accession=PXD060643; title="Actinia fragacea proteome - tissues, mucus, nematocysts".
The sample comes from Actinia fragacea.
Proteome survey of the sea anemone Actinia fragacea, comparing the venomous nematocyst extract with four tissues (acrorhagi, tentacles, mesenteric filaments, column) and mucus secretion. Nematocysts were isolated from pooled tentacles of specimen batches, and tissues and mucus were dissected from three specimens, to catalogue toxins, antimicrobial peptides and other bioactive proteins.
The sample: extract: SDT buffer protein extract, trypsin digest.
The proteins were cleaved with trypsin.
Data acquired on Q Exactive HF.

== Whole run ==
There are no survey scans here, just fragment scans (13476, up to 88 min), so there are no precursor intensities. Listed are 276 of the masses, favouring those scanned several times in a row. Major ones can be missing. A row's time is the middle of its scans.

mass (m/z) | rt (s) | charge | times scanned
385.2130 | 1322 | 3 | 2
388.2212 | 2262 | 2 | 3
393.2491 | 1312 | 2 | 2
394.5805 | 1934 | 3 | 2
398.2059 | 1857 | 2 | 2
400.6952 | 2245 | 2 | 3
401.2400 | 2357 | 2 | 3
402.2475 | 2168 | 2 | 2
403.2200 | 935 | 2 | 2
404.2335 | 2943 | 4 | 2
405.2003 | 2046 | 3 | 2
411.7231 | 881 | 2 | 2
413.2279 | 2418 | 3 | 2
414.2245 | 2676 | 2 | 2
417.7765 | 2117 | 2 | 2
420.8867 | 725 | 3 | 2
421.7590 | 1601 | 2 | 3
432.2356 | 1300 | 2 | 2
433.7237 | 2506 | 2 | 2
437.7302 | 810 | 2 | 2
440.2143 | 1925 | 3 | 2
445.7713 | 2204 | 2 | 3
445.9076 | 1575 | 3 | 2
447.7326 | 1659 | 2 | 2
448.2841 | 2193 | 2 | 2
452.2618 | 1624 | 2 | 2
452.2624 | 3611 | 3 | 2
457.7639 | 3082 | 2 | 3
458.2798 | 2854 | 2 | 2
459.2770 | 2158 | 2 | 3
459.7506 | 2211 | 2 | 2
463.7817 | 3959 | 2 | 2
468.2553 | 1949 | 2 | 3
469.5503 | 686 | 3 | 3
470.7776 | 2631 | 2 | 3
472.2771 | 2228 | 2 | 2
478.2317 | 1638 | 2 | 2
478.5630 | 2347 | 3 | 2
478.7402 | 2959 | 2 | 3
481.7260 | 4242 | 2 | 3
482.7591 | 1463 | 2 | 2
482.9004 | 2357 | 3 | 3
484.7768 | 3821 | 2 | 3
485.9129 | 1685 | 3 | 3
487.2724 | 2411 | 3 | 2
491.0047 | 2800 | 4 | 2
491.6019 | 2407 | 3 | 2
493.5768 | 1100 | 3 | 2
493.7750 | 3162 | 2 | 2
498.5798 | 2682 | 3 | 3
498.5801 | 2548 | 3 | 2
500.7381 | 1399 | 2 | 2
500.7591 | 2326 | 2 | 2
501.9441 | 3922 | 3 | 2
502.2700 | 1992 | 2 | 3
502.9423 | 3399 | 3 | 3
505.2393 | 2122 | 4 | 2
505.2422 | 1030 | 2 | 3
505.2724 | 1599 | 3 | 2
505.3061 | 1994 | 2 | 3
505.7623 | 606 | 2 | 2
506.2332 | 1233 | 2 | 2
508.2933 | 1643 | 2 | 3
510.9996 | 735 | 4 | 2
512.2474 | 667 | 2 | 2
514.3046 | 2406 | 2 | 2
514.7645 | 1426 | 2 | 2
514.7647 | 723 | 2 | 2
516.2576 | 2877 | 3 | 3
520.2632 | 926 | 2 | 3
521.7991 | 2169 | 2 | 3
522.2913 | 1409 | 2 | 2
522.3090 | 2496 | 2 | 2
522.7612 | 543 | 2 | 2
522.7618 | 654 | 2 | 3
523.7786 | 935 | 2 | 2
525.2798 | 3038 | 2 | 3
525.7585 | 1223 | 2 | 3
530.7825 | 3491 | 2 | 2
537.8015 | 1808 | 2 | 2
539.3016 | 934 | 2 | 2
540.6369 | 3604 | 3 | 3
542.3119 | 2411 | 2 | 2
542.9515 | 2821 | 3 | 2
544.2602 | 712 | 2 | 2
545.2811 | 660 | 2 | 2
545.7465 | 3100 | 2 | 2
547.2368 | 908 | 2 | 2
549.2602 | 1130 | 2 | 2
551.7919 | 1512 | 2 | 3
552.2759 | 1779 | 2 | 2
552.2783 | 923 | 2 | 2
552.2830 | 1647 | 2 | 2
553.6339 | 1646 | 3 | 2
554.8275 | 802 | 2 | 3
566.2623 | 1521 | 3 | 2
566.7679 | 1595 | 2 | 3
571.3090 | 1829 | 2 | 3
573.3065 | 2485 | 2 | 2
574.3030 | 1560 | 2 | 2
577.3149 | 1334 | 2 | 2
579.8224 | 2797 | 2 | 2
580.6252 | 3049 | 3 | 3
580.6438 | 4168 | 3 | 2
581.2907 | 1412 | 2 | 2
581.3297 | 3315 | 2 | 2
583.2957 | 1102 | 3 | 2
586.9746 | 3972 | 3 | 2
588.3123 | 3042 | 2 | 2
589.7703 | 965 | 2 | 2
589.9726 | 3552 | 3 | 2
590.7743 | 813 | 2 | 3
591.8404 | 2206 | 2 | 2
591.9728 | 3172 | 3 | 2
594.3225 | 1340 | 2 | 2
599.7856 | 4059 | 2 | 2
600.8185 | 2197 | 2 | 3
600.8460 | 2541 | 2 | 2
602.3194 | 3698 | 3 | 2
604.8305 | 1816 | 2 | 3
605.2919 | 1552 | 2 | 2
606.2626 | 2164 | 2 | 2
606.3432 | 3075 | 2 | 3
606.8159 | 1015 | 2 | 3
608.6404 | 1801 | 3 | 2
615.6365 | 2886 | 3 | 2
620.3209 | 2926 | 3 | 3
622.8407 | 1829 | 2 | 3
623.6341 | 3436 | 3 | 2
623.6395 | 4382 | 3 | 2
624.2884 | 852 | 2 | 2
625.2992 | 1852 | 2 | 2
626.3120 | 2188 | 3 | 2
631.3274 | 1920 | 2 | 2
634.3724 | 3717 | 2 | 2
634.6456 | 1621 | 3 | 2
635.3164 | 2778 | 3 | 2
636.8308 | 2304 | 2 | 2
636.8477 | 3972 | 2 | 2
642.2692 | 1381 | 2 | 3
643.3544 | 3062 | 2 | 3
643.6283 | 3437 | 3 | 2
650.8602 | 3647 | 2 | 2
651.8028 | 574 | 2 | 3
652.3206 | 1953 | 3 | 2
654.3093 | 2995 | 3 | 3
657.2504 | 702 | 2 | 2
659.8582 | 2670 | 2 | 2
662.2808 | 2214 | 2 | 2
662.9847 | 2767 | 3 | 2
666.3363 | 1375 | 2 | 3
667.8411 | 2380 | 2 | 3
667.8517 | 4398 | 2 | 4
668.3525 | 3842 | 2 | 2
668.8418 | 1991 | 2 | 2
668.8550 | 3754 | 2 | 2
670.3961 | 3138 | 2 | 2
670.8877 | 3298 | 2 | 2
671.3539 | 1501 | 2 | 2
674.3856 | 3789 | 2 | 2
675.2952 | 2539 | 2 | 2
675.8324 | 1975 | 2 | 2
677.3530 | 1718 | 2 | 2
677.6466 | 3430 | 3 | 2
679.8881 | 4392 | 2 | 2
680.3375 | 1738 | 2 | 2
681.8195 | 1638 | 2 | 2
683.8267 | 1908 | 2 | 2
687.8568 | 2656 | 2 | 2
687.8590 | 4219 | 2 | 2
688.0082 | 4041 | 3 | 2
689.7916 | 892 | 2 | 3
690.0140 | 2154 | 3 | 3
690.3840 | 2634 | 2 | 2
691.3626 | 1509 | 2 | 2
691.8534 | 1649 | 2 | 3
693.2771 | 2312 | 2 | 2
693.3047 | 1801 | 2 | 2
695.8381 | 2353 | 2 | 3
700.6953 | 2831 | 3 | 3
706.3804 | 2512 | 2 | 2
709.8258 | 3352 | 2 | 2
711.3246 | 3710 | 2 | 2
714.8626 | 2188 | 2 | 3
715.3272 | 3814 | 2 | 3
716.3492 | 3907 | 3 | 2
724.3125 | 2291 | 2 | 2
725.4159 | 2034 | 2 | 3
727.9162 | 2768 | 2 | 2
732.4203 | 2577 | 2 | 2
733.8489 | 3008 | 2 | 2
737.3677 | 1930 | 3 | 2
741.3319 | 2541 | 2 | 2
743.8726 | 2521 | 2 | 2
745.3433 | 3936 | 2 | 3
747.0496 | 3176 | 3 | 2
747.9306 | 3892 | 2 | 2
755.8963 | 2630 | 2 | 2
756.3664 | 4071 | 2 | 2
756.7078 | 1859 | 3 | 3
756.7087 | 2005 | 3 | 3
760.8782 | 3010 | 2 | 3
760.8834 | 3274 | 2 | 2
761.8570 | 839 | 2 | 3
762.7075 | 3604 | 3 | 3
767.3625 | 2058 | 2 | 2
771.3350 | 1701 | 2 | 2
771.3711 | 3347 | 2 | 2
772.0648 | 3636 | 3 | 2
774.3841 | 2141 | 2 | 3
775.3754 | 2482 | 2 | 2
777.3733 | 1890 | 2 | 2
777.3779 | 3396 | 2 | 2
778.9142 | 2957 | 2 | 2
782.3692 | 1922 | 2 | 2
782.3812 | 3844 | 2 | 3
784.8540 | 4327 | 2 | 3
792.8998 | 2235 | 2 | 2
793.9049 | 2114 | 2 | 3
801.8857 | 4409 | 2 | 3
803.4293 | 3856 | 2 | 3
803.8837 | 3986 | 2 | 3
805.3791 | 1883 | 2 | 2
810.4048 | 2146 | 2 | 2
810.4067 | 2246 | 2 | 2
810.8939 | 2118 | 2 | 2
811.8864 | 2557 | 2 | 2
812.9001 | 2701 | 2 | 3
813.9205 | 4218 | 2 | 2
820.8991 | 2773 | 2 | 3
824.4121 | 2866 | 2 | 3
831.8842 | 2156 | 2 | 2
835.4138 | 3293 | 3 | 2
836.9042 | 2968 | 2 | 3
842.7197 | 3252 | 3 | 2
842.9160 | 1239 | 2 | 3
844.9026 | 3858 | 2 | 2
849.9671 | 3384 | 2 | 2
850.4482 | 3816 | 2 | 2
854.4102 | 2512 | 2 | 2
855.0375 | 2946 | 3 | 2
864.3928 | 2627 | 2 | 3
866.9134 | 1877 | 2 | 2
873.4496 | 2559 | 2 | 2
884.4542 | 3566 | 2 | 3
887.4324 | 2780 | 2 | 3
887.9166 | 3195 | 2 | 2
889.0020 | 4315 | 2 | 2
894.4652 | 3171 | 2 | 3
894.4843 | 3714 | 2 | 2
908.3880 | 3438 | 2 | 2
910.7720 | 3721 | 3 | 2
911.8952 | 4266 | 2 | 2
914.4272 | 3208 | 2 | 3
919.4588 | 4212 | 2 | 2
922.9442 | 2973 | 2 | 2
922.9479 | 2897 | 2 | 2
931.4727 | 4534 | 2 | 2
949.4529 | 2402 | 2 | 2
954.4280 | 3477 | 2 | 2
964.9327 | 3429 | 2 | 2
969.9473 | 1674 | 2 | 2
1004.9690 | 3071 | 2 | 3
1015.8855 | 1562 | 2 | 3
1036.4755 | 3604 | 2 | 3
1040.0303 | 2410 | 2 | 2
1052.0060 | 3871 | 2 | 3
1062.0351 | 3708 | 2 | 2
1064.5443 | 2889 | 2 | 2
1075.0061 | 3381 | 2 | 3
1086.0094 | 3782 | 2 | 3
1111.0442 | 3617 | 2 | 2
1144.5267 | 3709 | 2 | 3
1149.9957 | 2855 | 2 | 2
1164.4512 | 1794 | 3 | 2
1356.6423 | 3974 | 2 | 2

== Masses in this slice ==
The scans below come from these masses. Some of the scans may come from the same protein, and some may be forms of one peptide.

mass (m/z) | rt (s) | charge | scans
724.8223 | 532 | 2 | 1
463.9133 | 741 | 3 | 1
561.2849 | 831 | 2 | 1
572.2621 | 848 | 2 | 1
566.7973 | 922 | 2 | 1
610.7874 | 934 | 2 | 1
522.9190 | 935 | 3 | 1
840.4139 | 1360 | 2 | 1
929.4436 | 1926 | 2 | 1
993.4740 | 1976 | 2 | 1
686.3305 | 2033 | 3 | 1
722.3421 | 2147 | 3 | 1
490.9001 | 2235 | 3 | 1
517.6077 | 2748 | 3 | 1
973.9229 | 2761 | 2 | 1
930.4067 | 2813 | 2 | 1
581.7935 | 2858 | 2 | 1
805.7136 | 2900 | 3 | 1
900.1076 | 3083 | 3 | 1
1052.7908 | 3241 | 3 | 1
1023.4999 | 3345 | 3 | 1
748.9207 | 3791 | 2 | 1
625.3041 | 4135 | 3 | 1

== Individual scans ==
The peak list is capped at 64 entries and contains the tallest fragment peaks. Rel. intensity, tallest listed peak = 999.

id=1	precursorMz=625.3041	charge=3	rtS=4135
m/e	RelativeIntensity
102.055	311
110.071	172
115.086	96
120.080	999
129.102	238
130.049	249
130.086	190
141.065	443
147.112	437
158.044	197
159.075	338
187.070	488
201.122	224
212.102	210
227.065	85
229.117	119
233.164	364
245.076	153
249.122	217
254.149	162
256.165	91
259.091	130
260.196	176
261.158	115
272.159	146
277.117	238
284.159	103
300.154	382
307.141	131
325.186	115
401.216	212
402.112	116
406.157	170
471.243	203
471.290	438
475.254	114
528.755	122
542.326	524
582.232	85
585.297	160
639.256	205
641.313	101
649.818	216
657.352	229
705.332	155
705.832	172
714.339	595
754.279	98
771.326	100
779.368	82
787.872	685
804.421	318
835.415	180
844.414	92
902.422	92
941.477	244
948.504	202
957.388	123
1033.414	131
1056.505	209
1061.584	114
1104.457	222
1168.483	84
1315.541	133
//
Peptide candidates:
#1 ADLFEELDHFDAPNIK	99%
Protein: Spectrin alpha chain, non-erythrocytic 1-like (LOC116308157, A0A6P8J9G7, Actinia tenebrosa)
Peak annotations:
m/z 120.080: Imm-F
m/z 787.872: y13²⁺
m/z 714.339: y12²⁺
m/z 542.326: y5
m/z 187.070: b2
m/z 471.290: y4
m/z 147.112: y1
m/z 300.154: b3
m/z 233.164: LF-CO internal
m/z 159.075: a2
m/z 804.421: y7
m/z 102.055: Imm-E
m/z 941.477: y8
m/z 277.117: FE internal
m/z 129.102: y1-H2O
m/z 657.352: y6
m/z 201.122: DL-CO internal
m/z 249.122: FE-CO internal
m/z 649.818: y11²⁺
m/z 212.102: PN internal
m/z 1056.505: y9
m/z 471.243: y8²⁺
m/z 130.086: y1-NH3
m/z 835.415: y14-H2O²⁺
m/z 260.196: y2
m/z 705.832: y12-NH3²⁺
m/z 110.071: Imm-H
m/z 406.157: FEE internal
m/z 585.297: y10²⁺
m/z 705.332: y12-H2O²⁺
m/z 272.159: a3
m/z 259.091: EE internal
m/z 528.755: y9²⁺
m/z 229.117: DL internal
m/z 261.158: LF internal
m/z 325.186: PNI internal
m/z 844.414: y14²⁺

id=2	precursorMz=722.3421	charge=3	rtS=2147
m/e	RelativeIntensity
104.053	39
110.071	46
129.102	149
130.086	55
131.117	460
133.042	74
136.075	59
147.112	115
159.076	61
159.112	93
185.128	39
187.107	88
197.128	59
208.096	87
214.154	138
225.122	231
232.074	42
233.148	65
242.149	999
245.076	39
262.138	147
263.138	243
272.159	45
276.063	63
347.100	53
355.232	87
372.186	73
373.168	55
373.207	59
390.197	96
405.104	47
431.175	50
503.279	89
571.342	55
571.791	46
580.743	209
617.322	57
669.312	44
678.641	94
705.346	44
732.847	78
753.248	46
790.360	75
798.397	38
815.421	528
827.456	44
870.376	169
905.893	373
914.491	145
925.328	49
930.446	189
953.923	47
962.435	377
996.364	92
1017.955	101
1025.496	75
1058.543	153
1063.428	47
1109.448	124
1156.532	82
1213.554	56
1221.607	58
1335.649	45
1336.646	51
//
Peptide candidates:
#1 LQIAC(+57.02)DENYKDPTNLQDK	99%
Protein: Spectrin alpha chain, non-erythrocytic 1-like (LOC116308157, A0A6P8J9G7, Actinia tenebrosa)
Peak annotations:
m/z 242.149: b2
m/z 815.421: y7
m/z 962.435: y16²⁺
m/z 905.893: y15²⁺
m/z 225.122: b2-NH3
m/z 930.446: y8
m/z 870.376: y14²⁺
m/z 1058.543: y9
m/z 129.102: y1-H2O
m/z 262.138: y2
m/z 214.154: a2
m/z 147.112: y1
m/z 1017.955: y17-NH3²⁺
m/z 390.197: y3
m/z 503.279: y4
m/z 355.232: b3
m/z 732.847: y12²⁺
m/z 790.360: y13²⁺
m/z 133.042: Imm-C(cam)
m/z 372.186: y3-H2O
m/z 276.063: C(+57.02)D internal
m/z 136.075: Imm-Y
m/z 1221.607: y10
m/z 617.322: y5
m/z 373.168: y3-NH3
m/z 130.086: y1-NH3
m/z 347.100: AC(+57.02)D internal
m/z 1336.646: y11 isotope
m/z 953.923: y16-NH3²⁺
m/z 405.104: C(+57.02)DE internal
m/z 1335.649: y11
m/z 669.312: PTNLQD internal
m/z 232.074: AC(+57.02) internal
m/z 245.076: DE internal
m/z 185.128: IA internal
m/z 798.397: y7-NH3

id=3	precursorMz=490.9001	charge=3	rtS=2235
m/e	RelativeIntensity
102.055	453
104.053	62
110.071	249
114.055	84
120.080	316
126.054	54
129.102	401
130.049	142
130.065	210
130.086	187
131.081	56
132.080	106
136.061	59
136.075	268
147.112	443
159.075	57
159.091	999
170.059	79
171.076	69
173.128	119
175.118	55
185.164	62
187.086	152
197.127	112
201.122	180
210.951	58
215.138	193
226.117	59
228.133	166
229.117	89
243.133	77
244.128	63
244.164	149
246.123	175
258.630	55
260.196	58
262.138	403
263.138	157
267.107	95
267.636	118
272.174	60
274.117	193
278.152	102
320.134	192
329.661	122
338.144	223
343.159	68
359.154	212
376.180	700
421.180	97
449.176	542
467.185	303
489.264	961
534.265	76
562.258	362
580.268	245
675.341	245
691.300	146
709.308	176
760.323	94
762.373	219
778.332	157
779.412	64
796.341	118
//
Peptide candidates:
#1 EAHELESWINDK	99%
Protein: Spectrin alpha chain, non-erythrocytic 1-like (LOC116308157, A0A6P8J9G7, Actinia tenebrosa)
Peak annotations:
m/z 159.091: Imm-W
m/z 489.264: y4
m/z 376.180: y3
m/z 449.176: b4-H2O
m/z 102.055: a1
m/z 147.112: y1
m/z 262.138: y2
m/z 129.102: y1-H2O
m/z 562.258: b5-H2O
m/z 467.185: b4
m/z 110.071: Imm-H
m/z 675.341: y5
m/z 580.268: b5
m/z 338.144: b3
m/z 762.373: y6
m/z 359.154: y3-NH3
m/z 215.138: EL-CO internal
m/z 274.117: SW internal
m/z 320.134: b3-H2O
m/z 130.086: y1-NH3
m/z 709.308: b6
m/z 246.123: SW-CO internal
m/z 228.133: IN internal
m/z 778.332: b7-H2O
m/z 691.300: b6-H2O
m/z 329.661: y5-NH3²⁺
m/z 796.341: b7
m/z 267.107: HE internal
m/z 243.133: EL internal
m/z 343.159: IND internal
m/z 244.128: y2-H2O

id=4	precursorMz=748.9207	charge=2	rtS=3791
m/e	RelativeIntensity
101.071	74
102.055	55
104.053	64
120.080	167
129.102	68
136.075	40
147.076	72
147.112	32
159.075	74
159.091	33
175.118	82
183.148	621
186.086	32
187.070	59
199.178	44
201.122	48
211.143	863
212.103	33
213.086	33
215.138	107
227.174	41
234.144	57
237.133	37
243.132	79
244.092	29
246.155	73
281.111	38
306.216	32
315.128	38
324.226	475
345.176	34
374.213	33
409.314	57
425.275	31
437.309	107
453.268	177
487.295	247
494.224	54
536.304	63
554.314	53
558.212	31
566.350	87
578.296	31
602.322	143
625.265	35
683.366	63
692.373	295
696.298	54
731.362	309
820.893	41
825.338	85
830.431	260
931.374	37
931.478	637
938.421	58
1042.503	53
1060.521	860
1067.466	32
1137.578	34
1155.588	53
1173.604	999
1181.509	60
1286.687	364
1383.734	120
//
Peptide candidates:
#1 IPILETVEDIQAR	99%
Protein: Spectrin alpha chain, non-erythrocytic 1-like (LOC116308157, A0A6P8J9G7, Actinia tenebrosa)
Peak annotations:
m/z 1173.604: y10
m/z 211.143: b2
m/z 1060.521: y9
m/z 931.478: y8
m/z 183.148: a2
m/z 324.226: b3
m/z 1286.687: y11
m/z 731.362: y6
m/z 692.373: y12²⁺
m/z 830.431: y7
m/z 487.295: y4
m/z 453.268: PILE internal
m/z 602.322: y5
m/z 1383.734: y12
m/z 215.138: LE-CO internal
m/z 437.309: b4
m/z 566.350: b5
m/z 175.118: y1
m/z 243.132: LE internal
m/z 101.071: Imm-Q
m/z 246.155: y2
m/z 683.366: y12-H2O²⁺
m/z 409.314: a4
m/z 102.055: Imm-E
m/z 1042.503: y9-H2O
m/z 1155.588: y10-H2O
m/z 554.314: PILET internal
m/z 201.122: TV internal
m/z 199.178: IL-CO internal
m/z 227.174: IL internal
m/z 374.213: y3
m/z 306.216: b3-H2O
m/z 578.296: y10-H2O²⁺

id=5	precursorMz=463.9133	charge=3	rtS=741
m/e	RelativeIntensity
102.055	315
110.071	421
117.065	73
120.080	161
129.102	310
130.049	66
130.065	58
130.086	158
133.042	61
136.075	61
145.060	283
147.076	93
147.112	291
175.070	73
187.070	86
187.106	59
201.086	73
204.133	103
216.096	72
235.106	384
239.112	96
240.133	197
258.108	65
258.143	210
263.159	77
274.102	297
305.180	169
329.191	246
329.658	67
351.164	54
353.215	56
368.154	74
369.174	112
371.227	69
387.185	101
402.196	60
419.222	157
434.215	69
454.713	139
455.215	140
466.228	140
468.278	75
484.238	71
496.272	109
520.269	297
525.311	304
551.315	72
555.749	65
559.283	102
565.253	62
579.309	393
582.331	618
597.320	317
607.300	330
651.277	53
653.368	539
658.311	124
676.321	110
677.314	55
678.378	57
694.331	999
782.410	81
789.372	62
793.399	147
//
Peptide candidates:
#1 EKEPLVSSTNTGK	99%
Protein: Spectrin alpha chain, non-erythrocytic 1-like (LOC116308157, A0A6P8J9G7, Actinia tenebrosa)
Peak annotations:
m/z 694.331: y7
m/z 579.309: b5-H2O
m/z 607.300: y6
m/z 597.320: b5
m/z 102.055: a1
m/z 129.102: y1-H2O
m/z 520.269: y5
m/z 147.112: y1
m/z 258.143: b2
m/z 240.133: b2-H2O
m/z 305.180: y3
m/z 130.086: y1-NH3
m/z 419.222: y4
m/z 793.399: y8
m/z 466.228: b4-H2O
m/z 369.174: b3-H2O
m/z 676.321: y7-H2O
m/z 204.133: y2
m/z 387.185: b3
m/z 147.076: SS-CO internal
m/z 468.278: KEPL internal
m/z 175.070: SS internal
m/z 216.096: TN internal
m/z 484.238: b4
m/z 402.196: y4-NH3
m/z 187.106: y2-NH3
m/z 678.378: b6-H2O

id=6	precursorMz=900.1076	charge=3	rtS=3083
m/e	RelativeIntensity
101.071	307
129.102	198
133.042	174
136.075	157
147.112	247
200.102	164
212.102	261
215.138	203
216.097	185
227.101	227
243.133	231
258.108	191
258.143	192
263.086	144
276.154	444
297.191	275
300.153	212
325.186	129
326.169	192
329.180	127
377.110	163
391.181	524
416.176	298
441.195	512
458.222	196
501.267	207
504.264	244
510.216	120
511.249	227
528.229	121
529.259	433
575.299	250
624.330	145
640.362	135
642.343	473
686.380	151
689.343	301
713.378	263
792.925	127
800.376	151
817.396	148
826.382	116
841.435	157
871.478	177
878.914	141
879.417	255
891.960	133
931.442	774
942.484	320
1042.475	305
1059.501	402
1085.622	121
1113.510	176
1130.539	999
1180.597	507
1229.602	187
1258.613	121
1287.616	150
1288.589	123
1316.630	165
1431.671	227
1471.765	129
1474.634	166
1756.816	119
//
Peptide candidates:
#1 ASQELLAQTPEVDSVAQNQNALDEK	99%
Protein: Spectrin alpha chain, non-erythrocytic 1-like (LOC116308157, A0A6P8J9G7, Actinia tenebrosa)
Peak annotations:
m/z 1130.539: y10
m/z 931.442: y8
m/z 391.181: y3
m/z 441.195: PEVD internal
m/z 642.343: b6
m/z 276.154: y2
m/z 529.259: b5
m/z 1059.501: y9
m/z 942.484: b9
m/z 101.071: Imm-Q
m/z 1042.475: y9-NH3
m/z 689.343: y6
m/z 416.176: b4
m/z 713.378: b7
m/z 879.417: y16²⁺ isotope
m/z 575.299: y5
m/z 147.112: y1
m/z 504.264: y4
m/z 243.133: EL internal
m/z 227.101: PE internal
m/z 1431.671: y13
m/z 511.249: b5-H2O
m/z 300.153: ALD internal
m/z 501.267: a5
m/z 215.138: EL-CO internal
m/z 129.102: y1-H2O
m/z 326.169: PEV internal
m/z 258.143: y2-H2O
m/z 258.108: QE internal
m/z 1229.602: y11
m/z 1113.510: y10-NH3
m/z 1316.630: y12
m/z 200.102: AQ internal
m/z 841.435: b8
m/z 800.376: y7-NH3
m/z 817.396: y7
m/z 624.330: b6-H2O
m/z 878.914: y16²⁺
m/z 528.229: PEVDS internal
m/z 1756.816: y16
Looks chimeric with: NTLEEQNELLEALKR (2+), giving b2 216.097, b3 329.180, b4 458.222, y9 1085.622, y12 1471.765

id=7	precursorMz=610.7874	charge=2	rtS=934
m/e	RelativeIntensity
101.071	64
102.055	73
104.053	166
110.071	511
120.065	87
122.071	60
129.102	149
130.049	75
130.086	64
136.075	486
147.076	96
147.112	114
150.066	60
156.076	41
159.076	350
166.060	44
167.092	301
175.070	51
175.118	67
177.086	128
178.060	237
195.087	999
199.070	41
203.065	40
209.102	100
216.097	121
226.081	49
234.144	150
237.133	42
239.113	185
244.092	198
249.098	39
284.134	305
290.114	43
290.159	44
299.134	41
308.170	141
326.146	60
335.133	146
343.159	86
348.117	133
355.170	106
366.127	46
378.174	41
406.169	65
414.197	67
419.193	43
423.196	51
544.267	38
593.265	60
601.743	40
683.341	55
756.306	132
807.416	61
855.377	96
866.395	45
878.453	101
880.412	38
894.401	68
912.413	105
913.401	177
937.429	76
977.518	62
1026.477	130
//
Peptide candidates:
#1 GHLDDSLQAHQ	99%
Protein: Spectrin alpha chain, non-erythrocytic 1-like (LOC116308157, A0A6P8J9G7, Actinia tenebrosa)
Peak annotations:
m/z 195.087: b2
m/z 110.071: Imm-H
m/z 284.134: y2
m/z 167.092: a2
m/z 913.401: y8
m/z 308.170: b3
m/z 1026.477: y9
m/z 355.170: y3
m/z 147.076: y1
m/z 937.429: b9
m/z 130.049: y1-NH3
m/z 101.071: Imm-Q
m/z 683.341: y6
m/z 423.196: b4
m/z 866.395: b8
m/z 290.159: b3-H2O

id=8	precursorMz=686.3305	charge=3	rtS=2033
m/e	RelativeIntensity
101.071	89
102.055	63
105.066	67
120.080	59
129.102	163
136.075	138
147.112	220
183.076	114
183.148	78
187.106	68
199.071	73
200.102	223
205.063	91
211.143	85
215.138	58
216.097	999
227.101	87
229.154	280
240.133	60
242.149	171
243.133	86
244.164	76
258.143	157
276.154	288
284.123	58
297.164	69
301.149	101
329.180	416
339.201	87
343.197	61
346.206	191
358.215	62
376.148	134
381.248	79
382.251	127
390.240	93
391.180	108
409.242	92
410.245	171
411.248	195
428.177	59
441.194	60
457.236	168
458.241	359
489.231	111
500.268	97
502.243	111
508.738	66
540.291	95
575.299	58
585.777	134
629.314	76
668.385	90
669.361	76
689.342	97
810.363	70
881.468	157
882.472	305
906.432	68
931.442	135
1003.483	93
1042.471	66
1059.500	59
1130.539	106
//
Against scan 6, this peptide measures about 641.33 Da lighter. Recurring here: scan 6's y1, y2, y3, y5, y6, y8, y9 and y10. Moved by the same mass: scan 6's b8 to 200.102 (b2 here), b9 to 301.149 (b3 here).
Peptide candidates:
#1 AQTPEVDSVAQNQNALDEK	99%
Protein: Spectrin alpha chain, non-erythrocytic 1-like (LOC116308157, A0A6P8J9G7, Actinia tenebrosa)
Peak annotations:
m/z 276.154: y2
m/z 200.102: b2
m/z 147.112: y1
m/z 129.102: y1-H2O
m/z 258.143: y2-H2O
m/z 931.442: y8
m/z 183.076: b2-NH3
m/z 391.180: y3
m/z 1130.539: y10
m/z 301.149: b3
m/z 689.342: y6
m/z 101.071: Imm-Q
m/z 810.363: b8-H2O
m/z 1042.471: y9-NH3
m/z 102.055: Imm-E
m/z 441.194: PEVD internal
m/z 1059.500: y9
m/z 284.123: b3-NH3
m/z 575.299: y5

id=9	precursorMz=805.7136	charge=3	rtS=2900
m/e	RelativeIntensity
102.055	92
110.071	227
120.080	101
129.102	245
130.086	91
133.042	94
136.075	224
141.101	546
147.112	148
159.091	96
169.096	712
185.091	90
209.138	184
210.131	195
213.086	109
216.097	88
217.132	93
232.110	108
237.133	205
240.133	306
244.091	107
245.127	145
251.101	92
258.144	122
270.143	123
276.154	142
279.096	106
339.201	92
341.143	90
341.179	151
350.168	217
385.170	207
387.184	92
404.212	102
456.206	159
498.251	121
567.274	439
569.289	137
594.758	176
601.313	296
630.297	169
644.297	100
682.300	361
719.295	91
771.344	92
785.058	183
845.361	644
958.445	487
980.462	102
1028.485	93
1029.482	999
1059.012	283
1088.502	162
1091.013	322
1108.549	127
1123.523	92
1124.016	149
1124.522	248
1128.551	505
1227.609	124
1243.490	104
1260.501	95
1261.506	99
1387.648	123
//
Peptide candidates:
#1 APATDISDKEC(+57.02)VVALYDYQEK	99%
Protein: Spectrin alpha chain, non-erythrocytic 1-like (LOC116308157, A0A6P8J9G7, Actinia tenebrosa)
Peak annotations:
m/z 1029.482: y8
m/z 169.096: b2
m/z 845.361: y6
m/z 141.101: a2
m/z 1128.551: y9
m/z 958.445: y7
m/z 567.274: y4
m/z 682.300: y5
m/z 240.133: b3
m/z 1124.522: y19²⁺ isotope
m/z 129.102: y1-H2O
m/z 136.075: Imm-Y
m/z 385.170: PATD internal
m/z 594.758: b11²⁺
m/z 1088.502: y18²⁺
m/z 456.206: b5
m/z 341.179: b4
m/z 1124.016: y19²⁺
m/z 147.112: y1
m/z 276.154: y2
m/z 569.289: b6
m/z 1227.609: y10
m/z 1387.648: y11
m/z 270.143: PAT internal
m/z 258.144: y2-H2O
m/z 498.251: PATDI internal
m/z 279.096: YD internal
m/z 980.462: y16²⁺
m/z 404.212: y3
m/z 644.297: b12²⁺
m/z 133.042: Imm-C(cam)
m/z 1028.485: b10
m/z 102.055: Imm-E
m/z 387.184: y3-NH3
m/z 251.101: YD-CO internal
m/z 771.344: b8
m/z 130.086: y1-NH3

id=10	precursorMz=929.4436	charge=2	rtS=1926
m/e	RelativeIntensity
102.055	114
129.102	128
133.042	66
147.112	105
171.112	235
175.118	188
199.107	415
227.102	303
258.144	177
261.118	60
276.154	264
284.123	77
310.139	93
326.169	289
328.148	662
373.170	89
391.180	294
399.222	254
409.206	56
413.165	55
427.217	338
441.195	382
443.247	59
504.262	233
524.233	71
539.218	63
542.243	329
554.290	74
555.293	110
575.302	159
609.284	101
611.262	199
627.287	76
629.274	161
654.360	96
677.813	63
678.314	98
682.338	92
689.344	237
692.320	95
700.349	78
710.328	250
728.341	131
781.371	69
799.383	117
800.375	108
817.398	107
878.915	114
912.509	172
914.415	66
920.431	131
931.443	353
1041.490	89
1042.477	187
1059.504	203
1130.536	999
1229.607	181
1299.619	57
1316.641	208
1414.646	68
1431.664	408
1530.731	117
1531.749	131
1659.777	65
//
Relative to scan 8, this peptide measures about 199.10 Da lighter. Shared peaks include scan 8's y1, y2, y3, y5, y6, y8, y9 and y10.
Peptide candidates:
#1 TPEVDSVAQNQNALDEK	99%
Protein: Spectrin alpha chain, non-erythrocytic 1-like (LOC116308157, A0A6P8J9G7, Actinia tenebrosa)
Peak annotations:
m/z 1130.536: y10
m/z 328.148: b3
m/z 199.107: b2
m/z 1431.664: y13
m/z 441.195: PEVD internal
m/z 931.443: y8
m/z 427.217: b4
m/z 542.243: b5
m/z 227.102: PE internal
m/z 391.180: y3
m/z 326.169: PEV internal
m/z 276.154: y2
m/z 399.222: a4
m/z 710.328: b7-H2O
m/z 689.344: y6
m/z 171.112: a2
m/z 504.262: y4
m/z 1316.641: y12
m/z 1059.504: y9
m/z 611.262: b6-H2O
m/z 1042.477: y9-NH3
m/z 1229.607: y11
m/z 258.144: y2-H2O
m/z 629.274: b6
m/z 575.302: y5
m/z 728.341: b7
m/z 920.431: prec-H2O²⁺
m/z 129.102: y1-H2O
m/z 1530.731: y14
m/z 799.383: b8
m/z 102.055: Imm-E
m/z 878.915: y16²⁺
m/z 800.375: y7-NH3
m/z 817.398: y7
m/z 147.112: y1
m/z 310.139: b3-H2O
m/z 1041.490: b10
m/z 373.170: y3-H2O
m/z 700.349: a7
m/z 524.233: b5-H2O
m/z 781.371: b8-H2O
m/z 1414.646: y13-NH3
m/z 914.415: y8-NH3
m/z 1659.777: y15
m/z 1299.619: y12-NH3
m/z 409.206: b4-H2O

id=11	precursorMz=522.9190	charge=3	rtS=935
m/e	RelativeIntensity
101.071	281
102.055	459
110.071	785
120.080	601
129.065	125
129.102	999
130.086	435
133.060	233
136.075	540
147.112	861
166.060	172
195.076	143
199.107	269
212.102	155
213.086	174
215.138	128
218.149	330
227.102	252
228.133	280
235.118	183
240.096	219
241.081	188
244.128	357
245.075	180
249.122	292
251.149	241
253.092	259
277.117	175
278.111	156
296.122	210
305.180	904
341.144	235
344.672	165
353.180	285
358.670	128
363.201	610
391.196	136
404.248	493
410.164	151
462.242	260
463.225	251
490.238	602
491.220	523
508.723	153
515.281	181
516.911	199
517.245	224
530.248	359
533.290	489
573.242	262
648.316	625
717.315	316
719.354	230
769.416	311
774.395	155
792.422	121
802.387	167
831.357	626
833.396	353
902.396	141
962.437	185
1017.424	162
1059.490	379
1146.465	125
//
Peptide candidates:
#1 QEIHPENADEVSAK	99%
Protein: Spectrin alpha chain, non-erythrocytic 1-like (LOC116308157, A0A6P8J9G7, Actinia tenebrosa)
Peak annotations:
m/z 129.102: y1-H2O
m/z 305.180: y3
m/z 147.112: y1
m/z 110.071: Imm-H
m/z 831.357: b7-NH3
m/z 648.316: y6
m/z 490.238: b4-H2O
m/z 491.220: b4-NH3
m/z 404.248: y4
m/z 533.290: y5
m/z 102.055: Imm-E
m/z 130.086: y1-NH3
m/z 1059.490: y10
m/z 530.248: y10²⁺
m/z 833.396: y8
m/z 218.149: y2
m/z 717.315: b6-NH3
m/z 353.180: b3-H2O
m/z 101.071: a1
m/z 199.107: PE-CO internal
m/z 573.242: b10-H2O²⁺
m/z 227.102: PE internal
m/z 251.149: IH internal
m/z 341.144: PEN internal
m/z 719.354: y7
m/z 517.245: prec-NH3³⁺
m/z 240.096: b2-H2O
m/z 516.911: prec-H2O³⁺
m/z 241.081: b2-NH3
m/z 962.437: y9
m/z 235.118: HP internal
m/z 515.281: y5-H2O
m/z 245.075: DE internal
m/z 1017.424: b9-NH3
m/z 508.723: b9-H2O²⁺
m/z 902.396: b8-NH3
m/z 358.670: b6-H2O²⁺
m/z 1146.465: b10-NH3

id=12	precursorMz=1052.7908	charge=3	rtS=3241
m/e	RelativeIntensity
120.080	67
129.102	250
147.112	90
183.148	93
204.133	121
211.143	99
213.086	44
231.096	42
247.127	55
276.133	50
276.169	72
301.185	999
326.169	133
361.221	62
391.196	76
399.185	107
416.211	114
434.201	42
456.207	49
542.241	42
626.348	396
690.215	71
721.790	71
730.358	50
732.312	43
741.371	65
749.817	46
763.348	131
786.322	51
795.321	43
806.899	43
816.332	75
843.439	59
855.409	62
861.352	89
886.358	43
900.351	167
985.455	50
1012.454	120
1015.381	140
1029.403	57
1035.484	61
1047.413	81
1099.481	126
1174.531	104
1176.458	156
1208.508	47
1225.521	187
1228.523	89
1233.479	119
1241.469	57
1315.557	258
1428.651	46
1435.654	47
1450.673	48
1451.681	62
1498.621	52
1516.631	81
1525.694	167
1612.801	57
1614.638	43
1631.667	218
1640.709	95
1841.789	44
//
Peptide candidates:
#1 FKDPDEEGEEGPSVDPLSEDENDPLDPGK	99%
Protein: Protein phosphatase inhibitor 2-like (LOC116294811, A0A6P8I0D8, Actinia tenebrosa)
Peak annotations:
m/z 301.185: y3
m/z 626.348: y6
m/z 1315.557: y12
m/z 129.102: y1-H2O
m/z 1631.667: b15
m/z 1525.694: y14
m/z 900.351: b8-H2O
m/z 1176.458: b10
m/z 326.169: DPL internal
m/z 763.348: y14²⁺
m/z 1099.481: y10
m/z 204.133: y2
m/z 1233.479: b11
m/z 416.211: y4
m/z 399.185: y4-NH3
m/z 211.143: PL internal
m/z 1640.709: y15
m/z 183.148: PL-CO internal
m/z 147.112: y1
m/z 861.352: b7
m/z 1228.523: y11
m/z 1516.631: b14
m/z 1047.413: b9
m/z 391.196: b3
m/z 816.332: b15²⁺
m/z 276.169: b2
m/z 120.080: Imm-F
m/z 741.371: y7
m/z 855.409: y8
m/z 1029.403: b9-H2O
m/z 1498.621: b14-H2O
m/z 456.207: KDPD internal
m/z 1208.508: b22²⁺
m/z 749.817: b14-H2O²⁺
m/z 1428.651: y13
m/z 213.086: DP internal
m/z 1841.789: b17
m/z 732.312: b6
m/z 1614.638: b15-NH3
m/z 542.241: PLSED internal

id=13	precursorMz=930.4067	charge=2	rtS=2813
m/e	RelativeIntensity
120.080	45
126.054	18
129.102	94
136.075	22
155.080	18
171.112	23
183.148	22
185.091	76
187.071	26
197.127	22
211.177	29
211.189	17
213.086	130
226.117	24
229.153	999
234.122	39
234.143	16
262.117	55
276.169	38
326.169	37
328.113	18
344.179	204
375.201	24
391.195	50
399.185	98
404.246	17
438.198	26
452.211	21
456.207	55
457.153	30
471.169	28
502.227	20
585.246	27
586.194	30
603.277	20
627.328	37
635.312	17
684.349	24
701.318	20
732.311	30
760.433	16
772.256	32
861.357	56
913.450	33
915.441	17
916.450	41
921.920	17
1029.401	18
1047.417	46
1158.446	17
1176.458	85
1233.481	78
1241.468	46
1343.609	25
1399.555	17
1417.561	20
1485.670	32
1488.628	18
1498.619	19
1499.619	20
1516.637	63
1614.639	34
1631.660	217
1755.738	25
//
Compared with scan 12, this peptide measures about 1296.55 Da lighter. The peaks in common include scan 12's b3, b6, b7, b9, b10, b11, b14 and b15.
Peptide candidates:
#1 FKDPDEEGEEGPSVDPL	90%
Protein: Protein phosphatase inhibitor 2-like (LOC116294811, A0A6P8I0D8, Actinia tenebrosa)
Peak annotations:
m/z 229.153: y2
m/z 1631.660: b15
m/z 344.179: y3
m/z 213.086: DP internal
m/z 399.185: PSVD internal
m/z 1176.458: b10
m/z 1233.481: b11
m/z 185.091: PS internal
m/z 1516.637: b14
m/z 861.357: b7
m/z 456.207: KDPD internal
m/z 391.195: b3
m/z 1047.417: b9
m/z 120.080: Imm-F
m/z 276.169: b2
m/z 627.328: y6
m/z 326.169: y3-H2O
m/z 1614.639: b15-NH3
m/z 457.153: DPDE internal
m/z 732.311: b6
m/z 471.169: PDEE internal
m/z 187.071: EG internal
m/z 684.349: y7
m/z 603.277: b5
m/z 1417.561: b13
m/z 1499.619: b14-NH3
m/z 1498.619: b14-H2O
m/z 1488.628: a14
m/z 155.080: GP internal
m/z 1029.401: b9-H2O
m/z 328.113: DPD internal
m/z 1399.555: b13-H2O
m/z 1158.446: b10-H2O

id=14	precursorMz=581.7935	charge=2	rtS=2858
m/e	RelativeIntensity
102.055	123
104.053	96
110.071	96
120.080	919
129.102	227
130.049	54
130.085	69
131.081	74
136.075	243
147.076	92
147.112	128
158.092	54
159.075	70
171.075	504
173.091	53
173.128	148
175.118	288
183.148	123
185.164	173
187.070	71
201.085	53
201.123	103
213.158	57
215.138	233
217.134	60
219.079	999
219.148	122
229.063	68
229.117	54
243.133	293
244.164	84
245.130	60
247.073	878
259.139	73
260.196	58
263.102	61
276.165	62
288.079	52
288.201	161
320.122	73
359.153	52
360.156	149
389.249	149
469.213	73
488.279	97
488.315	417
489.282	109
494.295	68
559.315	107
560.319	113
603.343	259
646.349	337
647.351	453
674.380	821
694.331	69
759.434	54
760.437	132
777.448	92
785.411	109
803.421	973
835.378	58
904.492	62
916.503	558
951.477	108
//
Peptide candidates:
#1 DMLEADVITR	99%
Protein: Spectrin alpha chain, non-erythrocytic 1-like (LOC116308157, A0A6P8J9G7, Actinia tenebrosa)
Peak annotations:
m/z 219.079: a2
m/z 803.421: y7
m/z 247.073: b2
m/z 674.380: y6
m/z 916.503: y8
m/z 488.315: y4
m/z 243.133: LE internal
m/z 175.118: y1
m/z 603.343: y5
m/z 215.138: IT internal
m/z 185.164: VI-CO internal
m/z 389.249: y3
m/z 360.156: b3
m/z 102.055: Imm-E
m/z 785.411: y7-H2O
m/z 104.053: Imm-M
m/z 259.139: y2-NH3
m/z 187.070: AD internal
m/z 159.075: AD-CO internal
m/z 229.063: b2-H2O
m/z 276.165: y2
m/z 217.134: ML-CO internal
m/z 245.130: ML internal
m/z 213.158: VI internal
m/z 158.092: y1-NH3
m/z 173.091: EA-CO internal
m/z 201.085: EA internal

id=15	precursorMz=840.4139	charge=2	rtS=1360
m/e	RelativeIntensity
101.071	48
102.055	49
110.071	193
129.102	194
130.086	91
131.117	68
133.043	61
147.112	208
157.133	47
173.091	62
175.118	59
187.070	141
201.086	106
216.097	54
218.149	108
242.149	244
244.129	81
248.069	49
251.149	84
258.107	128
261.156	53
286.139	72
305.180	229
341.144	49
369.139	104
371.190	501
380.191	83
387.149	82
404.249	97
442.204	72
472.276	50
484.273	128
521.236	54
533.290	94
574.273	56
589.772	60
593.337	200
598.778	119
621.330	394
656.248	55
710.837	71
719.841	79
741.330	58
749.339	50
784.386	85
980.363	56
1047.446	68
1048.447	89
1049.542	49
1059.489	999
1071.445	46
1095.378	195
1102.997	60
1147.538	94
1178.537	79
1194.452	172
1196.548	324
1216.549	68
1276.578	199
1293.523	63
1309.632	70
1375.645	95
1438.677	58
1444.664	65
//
Compared with scan 11, this peptide measures about 113.08 Da heavier. Shared peaks include scan 11's y1, y2, y3, y4, y5 and y10.
Peptide candidates:
#1 LQEIHPENADEVSAK	99%
Protein: Spectrin alpha chain, non-erythrocytic 1-like (LOC116308157, A0A6P8J9G7, Actinia tenebrosa)
Peak annotations:
m/z 1059.489: y10
m/z 371.190: b3
m/z 621.330: b5
m/z 1196.548: y11
m/z 242.149: b2
m/z 305.180: y3
m/z 147.112: y1
m/z 593.337: a5
m/z 1276.578: b11
m/z 129.102: y1-H2O
m/z 110.071: Imm-H
m/z 187.070: AD internal
m/z 258.107: QE internal
m/z 484.273: b4
m/z 598.778: y11²⁺
m/z 218.149: y2
m/z 404.249: y4
m/z 1375.645: b12
m/z 1147.538: b10
m/z 533.290: y5
m/z 130.086: y1-NH3
m/z 251.149: IH internal
m/z 380.191: EIH internal
m/z 719.841: y13²⁺
m/z 1178.537: y11-H2O
m/z 710.837: y13-H2O²⁺
m/z 1309.632: y12
m/z 1444.664: b13-H2O
m/z 589.772: y11-H2O²⁺
m/z 1438.677: y13
m/z 574.273: b10²⁺
m/z 656.248: PENADE internal
m/z 341.144: PEN internal
m/z 102.055: Imm-E
m/z 101.071: Imm-Q

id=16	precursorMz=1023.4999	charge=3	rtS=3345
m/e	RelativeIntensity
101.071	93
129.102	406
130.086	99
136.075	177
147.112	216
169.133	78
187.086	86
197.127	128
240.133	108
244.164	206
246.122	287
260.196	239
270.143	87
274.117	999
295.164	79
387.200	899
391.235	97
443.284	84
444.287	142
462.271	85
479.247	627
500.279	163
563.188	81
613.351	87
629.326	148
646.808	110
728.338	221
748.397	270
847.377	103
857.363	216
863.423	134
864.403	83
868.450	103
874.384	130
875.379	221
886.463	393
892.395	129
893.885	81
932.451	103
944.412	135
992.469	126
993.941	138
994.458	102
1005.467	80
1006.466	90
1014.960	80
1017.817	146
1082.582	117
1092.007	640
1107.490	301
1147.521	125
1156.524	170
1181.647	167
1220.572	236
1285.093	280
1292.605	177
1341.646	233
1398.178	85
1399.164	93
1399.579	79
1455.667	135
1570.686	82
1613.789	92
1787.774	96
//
Peptide candidates:
#1 SWLLEKEPVVTSEDYGKDEDSAQAMLK	99%
Protein: Spectrin alpha chain, non-erythrocytic 1-like (LOC116308157, A0A6P8J9G7, Actinia tenebrosa)
Peak annotations:
m/z 274.117: b2
m/z 387.200: b3
m/z 1092.007: y20²⁺
m/z 129.102: y1-H2O
m/z 886.463: b7
m/z 1107.490: y10
m/z 246.122: a2
m/z 1285.093: y23²⁺
m/z 748.397: y7
m/z 260.196: y2
m/z 1220.572: y22²⁺
m/z 1341.646: y24²⁺
m/z 728.338: y13²⁺
m/z 147.112: y1
m/z 136.075: Imm-Y
m/z 1292.605: y12
m/z 1156.524: y21²⁺
m/z 1181.647: b10
m/z 500.279: b4
m/z 629.326: b5
m/z 1017.817: prec-NH3³⁺
m/z 993.941: y18²⁺
m/z 944.412: y17²⁺
m/z 1455.667: y13
m/z 863.423: y8
m/z 197.127: PV internal
m/z 992.469: y9
m/z 1147.521: y21-H2O²⁺
m/z 1082.582: b9
m/z 646.808: y12²⁺
m/z 868.450: b7-H2O
m/z 932.451: y25³⁺
m/z 130.086: y1-NH3
m/z 391.235: y3
m/z 101.071: Imm-Q
m/z 1613.789: b14
m/z 1398.178: y25²⁺
m/z 462.271: y4
m/z 1570.686: y14
m/z 893.885: y16²⁺
m/z 169.133: PV-CO internal

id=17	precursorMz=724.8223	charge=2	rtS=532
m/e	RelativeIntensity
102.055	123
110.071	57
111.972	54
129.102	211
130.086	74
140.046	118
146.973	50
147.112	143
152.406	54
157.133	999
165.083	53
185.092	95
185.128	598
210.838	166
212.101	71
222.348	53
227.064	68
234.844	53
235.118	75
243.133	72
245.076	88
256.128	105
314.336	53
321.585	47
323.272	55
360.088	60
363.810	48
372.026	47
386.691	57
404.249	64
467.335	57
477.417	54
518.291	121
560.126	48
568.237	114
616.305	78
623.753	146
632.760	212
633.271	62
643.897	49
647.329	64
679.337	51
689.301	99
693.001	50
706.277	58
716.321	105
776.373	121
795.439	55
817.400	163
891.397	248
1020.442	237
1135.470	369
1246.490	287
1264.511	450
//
Peptide candidates:
#1 ALEDEDEENKEK	99%
Protein: Protein phosphatase inhibitor 2-like (LOC116294811, A0A6P8I0D8, Actinia tenebrosa)
Peak annotations:
m/z 157.133: a2
m/z 185.128: b2
m/z 1264.511: y10
m/z 1135.470: y9
m/z 1246.490: y10-H2O
m/z 891.397: y7
m/z 1020.442: y8
m/z 632.760: y10²⁺
m/z 129.102: y1-H2O
m/z 623.753: y10-H2O²⁺
m/z 147.112: y1
m/z 102.055: Imm-E
m/z 776.373: y6
m/z 518.291: y4
m/z 568.237: y9²⁺
m/z 689.301: y11²⁺
m/z 245.076: ED internal
m/z 130.086: y1-NH3
m/z 243.133: LE internal
m/z 227.064: ED-H2O internal
m/z 647.329: y5
m/z 404.249: y3

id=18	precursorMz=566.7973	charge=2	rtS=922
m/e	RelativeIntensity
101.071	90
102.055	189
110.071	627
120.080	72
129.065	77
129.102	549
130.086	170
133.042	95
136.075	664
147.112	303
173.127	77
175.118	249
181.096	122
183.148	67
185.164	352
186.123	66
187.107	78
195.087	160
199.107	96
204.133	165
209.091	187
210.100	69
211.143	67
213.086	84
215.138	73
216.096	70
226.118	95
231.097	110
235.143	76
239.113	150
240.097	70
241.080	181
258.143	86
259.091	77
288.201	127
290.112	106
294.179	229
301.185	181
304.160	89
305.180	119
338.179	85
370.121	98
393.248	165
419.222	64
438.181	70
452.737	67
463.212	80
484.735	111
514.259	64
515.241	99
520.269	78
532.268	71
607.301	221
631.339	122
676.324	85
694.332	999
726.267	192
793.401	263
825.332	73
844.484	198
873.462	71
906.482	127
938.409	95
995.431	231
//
Compared with scan 5, the neutral mass is about 257.14 Da lighter. The peaks in common include scan 5's y1, y2, y3, y4, y5, y6, y7 and y8.
Peptide candidates:
#1 EPLVSSTNTGK	99%
Protein: Spectrin alpha chain, non-erythrocytic 1-like (LOC116308157, A0A6P8J9G7, Actinia tenebrosa)
Peak annotations:
m/z 694.332: y7
m/z 129.102: y1-H2O
m/z 147.112: y1
m/z 793.401: y8
m/z 607.301: y6
m/z 102.055: a1
m/z 209.091: b2-H2O
m/z 130.086: y1-NH3
m/z 204.133: y2
m/z 906.482: y9
m/z 305.180: y3
m/z 199.107: a2
m/z 676.324: y7-H2O
m/z 187.107: y2-NH3
m/z 520.269: y5
m/z 186.123: y2-H2O
m/z 419.222: y4

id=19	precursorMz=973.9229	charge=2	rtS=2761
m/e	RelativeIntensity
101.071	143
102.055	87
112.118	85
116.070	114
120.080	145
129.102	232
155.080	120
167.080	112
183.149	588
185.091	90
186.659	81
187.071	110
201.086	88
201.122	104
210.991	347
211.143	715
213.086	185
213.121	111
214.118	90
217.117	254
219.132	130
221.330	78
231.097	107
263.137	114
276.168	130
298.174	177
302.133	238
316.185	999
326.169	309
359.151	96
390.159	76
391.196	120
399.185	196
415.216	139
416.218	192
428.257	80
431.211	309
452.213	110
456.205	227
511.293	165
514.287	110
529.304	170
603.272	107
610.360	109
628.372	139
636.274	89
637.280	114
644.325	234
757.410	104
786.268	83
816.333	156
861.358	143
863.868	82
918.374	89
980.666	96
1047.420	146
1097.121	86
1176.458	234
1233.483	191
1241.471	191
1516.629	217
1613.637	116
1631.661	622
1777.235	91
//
Against scan 13, the neutral mass is about 87.03 Da heavier. The peaks in common include scan 13's b3, b5, b7, b9, b10, b11, b14 and b15. Shifted by that mass: scan 13's y2 to 316.185 (y3 here), y3 to 431.211 (y4 here).
Peptide candidates:
#1 FKDPDEEGEEGPSVDPLS	90%
Protein: Protein phosphatase inhibitor 2-like (LOC116294811, A0A6P8I0D8, Actinia tenebrosa)
Peak annotations:
m/z 316.185: y3
m/z 1631.661: b15
m/z 431.211: y4
m/z 326.169: DPL internal
m/z 302.133: SVD internal
m/z 1176.458: b10
m/z 456.205: KDPD internal
m/z 1516.629: b14
m/z 399.185: PSVD internal
m/z 1233.483: b11
m/z 298.174: y3-H2O
m/z 816.333: b15²⁺
m/z 1047.420: b9
m/z 120.080: Imm-F
m/z 861.358: b7
m/z 219.132: y2
m/z 276.168: b2
m/z 391.196: b3
m/z 1613.637: b15-H2O
m/z 603.272: b5
m/z 201.122: y2-H2O
m/z 918.374: b8
m/z 102.055: Imm-E

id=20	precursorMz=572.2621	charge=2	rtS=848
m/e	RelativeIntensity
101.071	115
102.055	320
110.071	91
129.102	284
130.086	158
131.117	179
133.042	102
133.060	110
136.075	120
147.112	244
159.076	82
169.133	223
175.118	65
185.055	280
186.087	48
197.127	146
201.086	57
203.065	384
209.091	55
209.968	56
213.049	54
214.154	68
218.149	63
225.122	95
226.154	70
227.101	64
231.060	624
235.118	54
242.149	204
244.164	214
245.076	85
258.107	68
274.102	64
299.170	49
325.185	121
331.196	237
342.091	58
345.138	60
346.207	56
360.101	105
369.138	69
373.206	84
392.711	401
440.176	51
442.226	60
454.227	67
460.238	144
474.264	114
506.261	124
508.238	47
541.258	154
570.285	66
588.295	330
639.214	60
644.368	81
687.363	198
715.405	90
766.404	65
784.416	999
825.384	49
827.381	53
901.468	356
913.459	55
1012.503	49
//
Peptide candidates:
#1 DDEPVQESPK	99%
Protein: Ras GTPase-activating protein-binding protein 1-like (LOC116297612, A0A6P8I1S4, Actinia tenebrosa)
Peak annotations:
m/z 784.416: y7
m/z 231.060: b2
m/z 392.711: y7²⁺
m/z 203.065: a2
m/z 588.295: y5
m/z 102.055: Imm-E
m/z 129.102: y1-H2O
m/z 147.112: y1
m/z 331.196: y3
m/z 169.133: PV-CO internal
m/z 244.164: y2
m/z 687.363: y6
m/z 130.086: y1-NH3
m/z 541.258: PVQES internal
m/z 197.127: PV internal
m/z 460.238: y4
m/z 325.185: PVQ internal
m/z 101.071: Imm-Q
m/z 360.101: b3
m/z 245.076: DE internal
m/z 226.154: y2-H2O
m/z 258.107: QE internal
m/z 454.227: EPVQ internal
m/z 570.285: y5-H2O
m/z 766.404: y7-H2O
m/z 227.101: EP internal
m/z 345.138: QES internal
m/z 442.226: y4-H2O
m/z 342.091: b3-H2O
m/z 913.459: y8
m/z 209.091: EP-H2O internal
m/z 213.049: b2-H2O
Looks chimeric with: IQGEAAVQQAK (2+), giving y2 218.149, b2 242.149, b3 299.170, y3 346.207, y4 474.264, y6 644.368, y7 715.405, y9 901.468

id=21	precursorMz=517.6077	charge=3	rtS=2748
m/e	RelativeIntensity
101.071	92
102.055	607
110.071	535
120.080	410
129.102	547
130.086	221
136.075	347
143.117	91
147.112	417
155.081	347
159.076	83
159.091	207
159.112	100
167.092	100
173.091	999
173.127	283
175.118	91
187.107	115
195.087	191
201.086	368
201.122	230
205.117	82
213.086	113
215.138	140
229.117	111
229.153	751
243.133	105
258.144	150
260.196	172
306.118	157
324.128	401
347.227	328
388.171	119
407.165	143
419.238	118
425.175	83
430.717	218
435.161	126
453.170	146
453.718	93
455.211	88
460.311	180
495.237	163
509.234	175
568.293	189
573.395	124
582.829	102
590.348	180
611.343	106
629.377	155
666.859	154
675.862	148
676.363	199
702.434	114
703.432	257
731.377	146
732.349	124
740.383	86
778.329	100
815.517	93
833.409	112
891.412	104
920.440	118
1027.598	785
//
Peptide candidates:
#1 AEEGHPDIELISLK	99%
Protein: Spectrin alpha chain, non-erythrocytic 1-like (LOC116308157, A0A6P8J9G7, Actinia tenebrosa)
Peak annotations:
m/z 173.091: a2
m/z 1027.598: y9
m/z 102.055: Imm-E
m/z 129.102: y1-H2O
m/z 110.071: Imm-H
m/z 147.112: y1
m/z 324.128: EGH internal
m/z 201.086: b2
m/z 347.227: y3
m/z 130.086: y1-NH3
m/z 676.363: y12²⁺ isotope
m/z 568.293: PDIEL internal
m/z 460.311: y4
m/z 260.196: y2
m/z 306.118: EGH-H2O internal
m/z 666.859: y12-H2O²⁺
m/z 675.862: y12²⁺
m/z 453.170: EEGH internal
m/z 731.377: y13-H2O²⁺
m/z 407.165: GHPD internal
m/z 573.395: y5
m/z 702.434: y6
m/z 611.343: y11²⁺
m/z 582.829: y10²⁺
m/z 815.517: y7
m/z 455.211: PDIE internal
m/z 740.383: y13²⁺

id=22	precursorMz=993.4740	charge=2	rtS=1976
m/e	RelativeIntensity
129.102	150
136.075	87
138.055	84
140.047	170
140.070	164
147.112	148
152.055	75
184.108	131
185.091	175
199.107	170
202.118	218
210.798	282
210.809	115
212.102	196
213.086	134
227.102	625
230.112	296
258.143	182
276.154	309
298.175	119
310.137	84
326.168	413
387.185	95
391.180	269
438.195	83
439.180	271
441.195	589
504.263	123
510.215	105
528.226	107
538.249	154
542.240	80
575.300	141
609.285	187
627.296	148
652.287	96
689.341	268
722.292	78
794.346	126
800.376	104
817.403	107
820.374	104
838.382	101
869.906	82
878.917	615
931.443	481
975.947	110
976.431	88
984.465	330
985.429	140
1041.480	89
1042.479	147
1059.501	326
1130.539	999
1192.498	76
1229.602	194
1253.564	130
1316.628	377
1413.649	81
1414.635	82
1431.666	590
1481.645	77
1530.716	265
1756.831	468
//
Relative to scan 8, this peptide measures about 71.04 Da lighter. The peaks in common include scan 8's y1, y2, y3, y5, y6, y8, y9 and y10. Shifted by that mass: that scan's b3 to 230.112 (b2 here).
Peptide candidates:
#1 QTPEVDSVAQNQNALDEK	99%
Protein: Spectrin alpha chain, non-erythrocytic 1-like (LOC116308157, A0A6P8J9G7, Actinia tenebrosa)
Peak annotations:
m/z 1130.539: y10
m/z 227.102: PE internal
m/z 878.917: y16²⁺
m/z 1431.666: y13
m/z 441.195: PEVD internal
m/z 931.443: y8
m/z 1756.831: y16
m/z 326.168: PEV internal
m/z 1316.628: y12
m/z 984.465: prec-H2O²⁺
m/z 1059.501: y9
m/z 276.154: y2
m/z 230.112: b2
m/z 439.180: b4-NH3
m/z 391.180: y3
m/z 689.341: y6
m/z 202.118: a2
m/z 212.102: b2-H2O
m/z 1229.602: y11
m/z 258.143: y2-H2O
m/z 199.107: TP internal
m/z 538.249: b5-NH3
m/z 129.102: y1-H2O
m/z 147.112: y1
m/z 627.296: PEVDSV internal
m/z 1042.479: y9-NH3
m/z 575.300: y5
m/z 213.086: b2-NH3
m/z 504.263: y4
m/z 528.226: PEVDS internal
m/z 817.403: y7
m/z 800.376: y7-NH3
m/z 838.382: b8-H2O
m/z 652.287: b6-H2O
m/z 310.137: b3-NH3
m/z 438.195: b4-H2O
m/z 869.906: y16-H2O²⁺
m/z 1414.635: y13-NH3
m/z 1413.649: y13-H2O

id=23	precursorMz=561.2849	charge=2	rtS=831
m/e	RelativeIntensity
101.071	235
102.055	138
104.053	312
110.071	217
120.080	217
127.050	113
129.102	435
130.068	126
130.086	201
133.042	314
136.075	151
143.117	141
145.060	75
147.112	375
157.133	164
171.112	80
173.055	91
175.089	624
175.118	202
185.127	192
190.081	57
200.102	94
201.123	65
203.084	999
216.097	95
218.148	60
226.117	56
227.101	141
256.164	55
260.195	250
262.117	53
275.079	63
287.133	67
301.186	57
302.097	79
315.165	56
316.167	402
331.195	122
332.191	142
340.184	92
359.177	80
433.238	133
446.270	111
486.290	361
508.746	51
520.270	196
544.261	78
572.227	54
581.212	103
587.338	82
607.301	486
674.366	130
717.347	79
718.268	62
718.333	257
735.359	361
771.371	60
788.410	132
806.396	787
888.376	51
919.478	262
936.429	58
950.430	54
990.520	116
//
Peptide candidates:
#1 MALAQSSTNAK	99%
Protein: Homer protein homolog 2-like isoform X3 (LOC116294609, A0A6P8HZK8, Actinia tenebrosa)
Peak annotations:
m/z 203.084: b2
m/z 806.396: y8
m/z 175.089: a2
m/z 607.301: y6
m/z 129.102: y1-H2O
m/z 316.167: b3
m/z 147.112: y1
m/z 735.359: y7
m/z 104.053: Imm-M
m/z 919.478: y9
m/z 718.333: y7-NH3
m/z 101.071: Imm-Q
m/z 130.086: y1-NH3
m/z 520.270: y5
m/z 185.127: AL internal
m/z 157.133: AL-CO internal
m/z 332.191: y3
m/z 433.238: y4
m/z 990.520: y10
m/z 216.097: QS internal
m/z 200.102: AQ internal
m/z 359.177: y7-H2O²⁺
m/z 717.347: y7-H2O
m/z 287.133: AQS internal
m/z 201.123: y2-NH3
m/z 218.148: y2
m/z 315.165: y3-NH3
m/z 256.164: ALA internal

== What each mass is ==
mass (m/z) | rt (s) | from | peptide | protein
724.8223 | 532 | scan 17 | ALEDEDEENKEK | Protein phosphatase inhibitor 2-like (A0A6P8I0D8)
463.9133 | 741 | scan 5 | EKEPLVSSTNTGK | Spectrin alpha chain, non-erythrocytic 1-like (A0A6P8J9G7)
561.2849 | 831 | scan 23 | MALAQSSTNAK | Homer protein homolog 2-like isoform X3 (A0A6P8HZK8)
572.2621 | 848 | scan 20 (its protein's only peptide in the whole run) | DDEPVQESPK | Ras GTPase-activating protein-binding protein 1-like (A0A6P8I1S4) (rests on one peptide)
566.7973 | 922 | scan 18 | EPLVSSTNTGK | Spectrin alpha chain, non-erythrocytic 1-like (A0A6P8J9G7)
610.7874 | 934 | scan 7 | GHLDDSLQAHQ | Spectrin alpha chain, non-erythrocytic 1-like (A0A6P8J9G7)
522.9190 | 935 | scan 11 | QEIHPENADEVSAK | Spectrin alpha chain, non-erythrocytic 1-like (A0A6P8J9G7)
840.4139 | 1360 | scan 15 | LQEIHPENADEVSAK | Spectrin alpha chain, non-erythrocytic 1-like (A0A6P8J9G7)
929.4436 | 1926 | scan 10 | TPEVDSVAQNQNALDEK | Spectrin alpha chain, non-erythrocytic 1-like (A0A6P8J9G7)
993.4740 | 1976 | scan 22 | QTPEVDSVAQNQNALDEK | Spectrin alpha chain, non-erythrocytic 1-like (A0A6P8J9G7)
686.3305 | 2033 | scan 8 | AQTPEVDSVAQNQNALDEK | Spectrin alpha chain, non-erythrocytic 1-like (A0A6P8J9G7)
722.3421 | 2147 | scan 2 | LQIAC(+57.02)DENYKDPTNLQDK | Spectrin alpha chain, non-erythrocytic 1-like (A0A6P8J9G7)
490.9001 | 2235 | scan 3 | EAHELESWINDK | Spectrin alpha chain, non-erythrocytic 1-like (A0A6P8J9G7)
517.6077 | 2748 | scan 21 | AEEGHPDIELISLK | Spectrin alpha chain, non-erythrocytic 1-like (A0A6P8J9G7)
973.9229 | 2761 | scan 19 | FKDPDEEGEEGPSVDPLS | Protein phosphatase inhibitor 2-like (A0A6P8I0D8)
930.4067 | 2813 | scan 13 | FKDPDEEGEEGPSVDPL | Protein phosphatase inhibitor 2-like (A0A6P8I0D8)
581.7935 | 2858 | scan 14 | DMLEADVITR | Spectrin alpha chain, non-erythrocytic 1-like (A0A6P8J9G7)
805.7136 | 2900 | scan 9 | APATDISDKEC(+57.02)VVALYDYQEK | Spectrin alpha chain, non-erythrocytic 1-like (A0A6P8J9G7)
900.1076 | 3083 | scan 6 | ASQELLAQTPEVDSVAQNQNALDEK | Spectrin alpha chain, non-erythrocytic 1-like (A0A6P8J9G7)
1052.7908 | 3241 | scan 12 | FKDPDEEGEEGPSVDPLSEDENDPLDPGK | Protein phosphatase inhibitor 2-like (A0A6P8I0D8)
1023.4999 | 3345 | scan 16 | SWLLEKEPVVTSEDYGKDEDSAQAMLK | Spectrin alpha chain, non-erythrocytic 1-like (A0A6P8J9G7)
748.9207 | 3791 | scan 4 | IPILETVEDIQAR | Spectrin alpha chain, non-erythrocytic 1-like (A0A6P8J9G7)
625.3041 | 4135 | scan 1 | ADLFEELDHFDAPNIK | Spectrin alpha chain, non-erythrocytic 1-like (A0A6P8J9G7)

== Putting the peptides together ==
- Scans 1, 2, 3, 4, 5, 6, 7, 8, 9, 10, 11, 14, 15, 16, 18, 21 and 22: 17 peptides of Spectrin alpha chain, non-erythrocytic 1-like (LOC116308157, A0A6P8J9G7, Actinia tenebrosa). These scans cover residues 9-21, 67-84, 219-232, 324-338, 724-733, 744-759, 805-817, 887-897, 907-933, 963-983, 1031-1055 and 1082-1093 of its 2414 residues.
- Scans 12, 13, 17 and 19: 4 peptides of Protein phosphatase inhibitor 2-like (LOC116294811, A0A6P8I0D8, Actinia tenebrosa). These scans cover residues 71-99 and 168-179 of its 187 residues.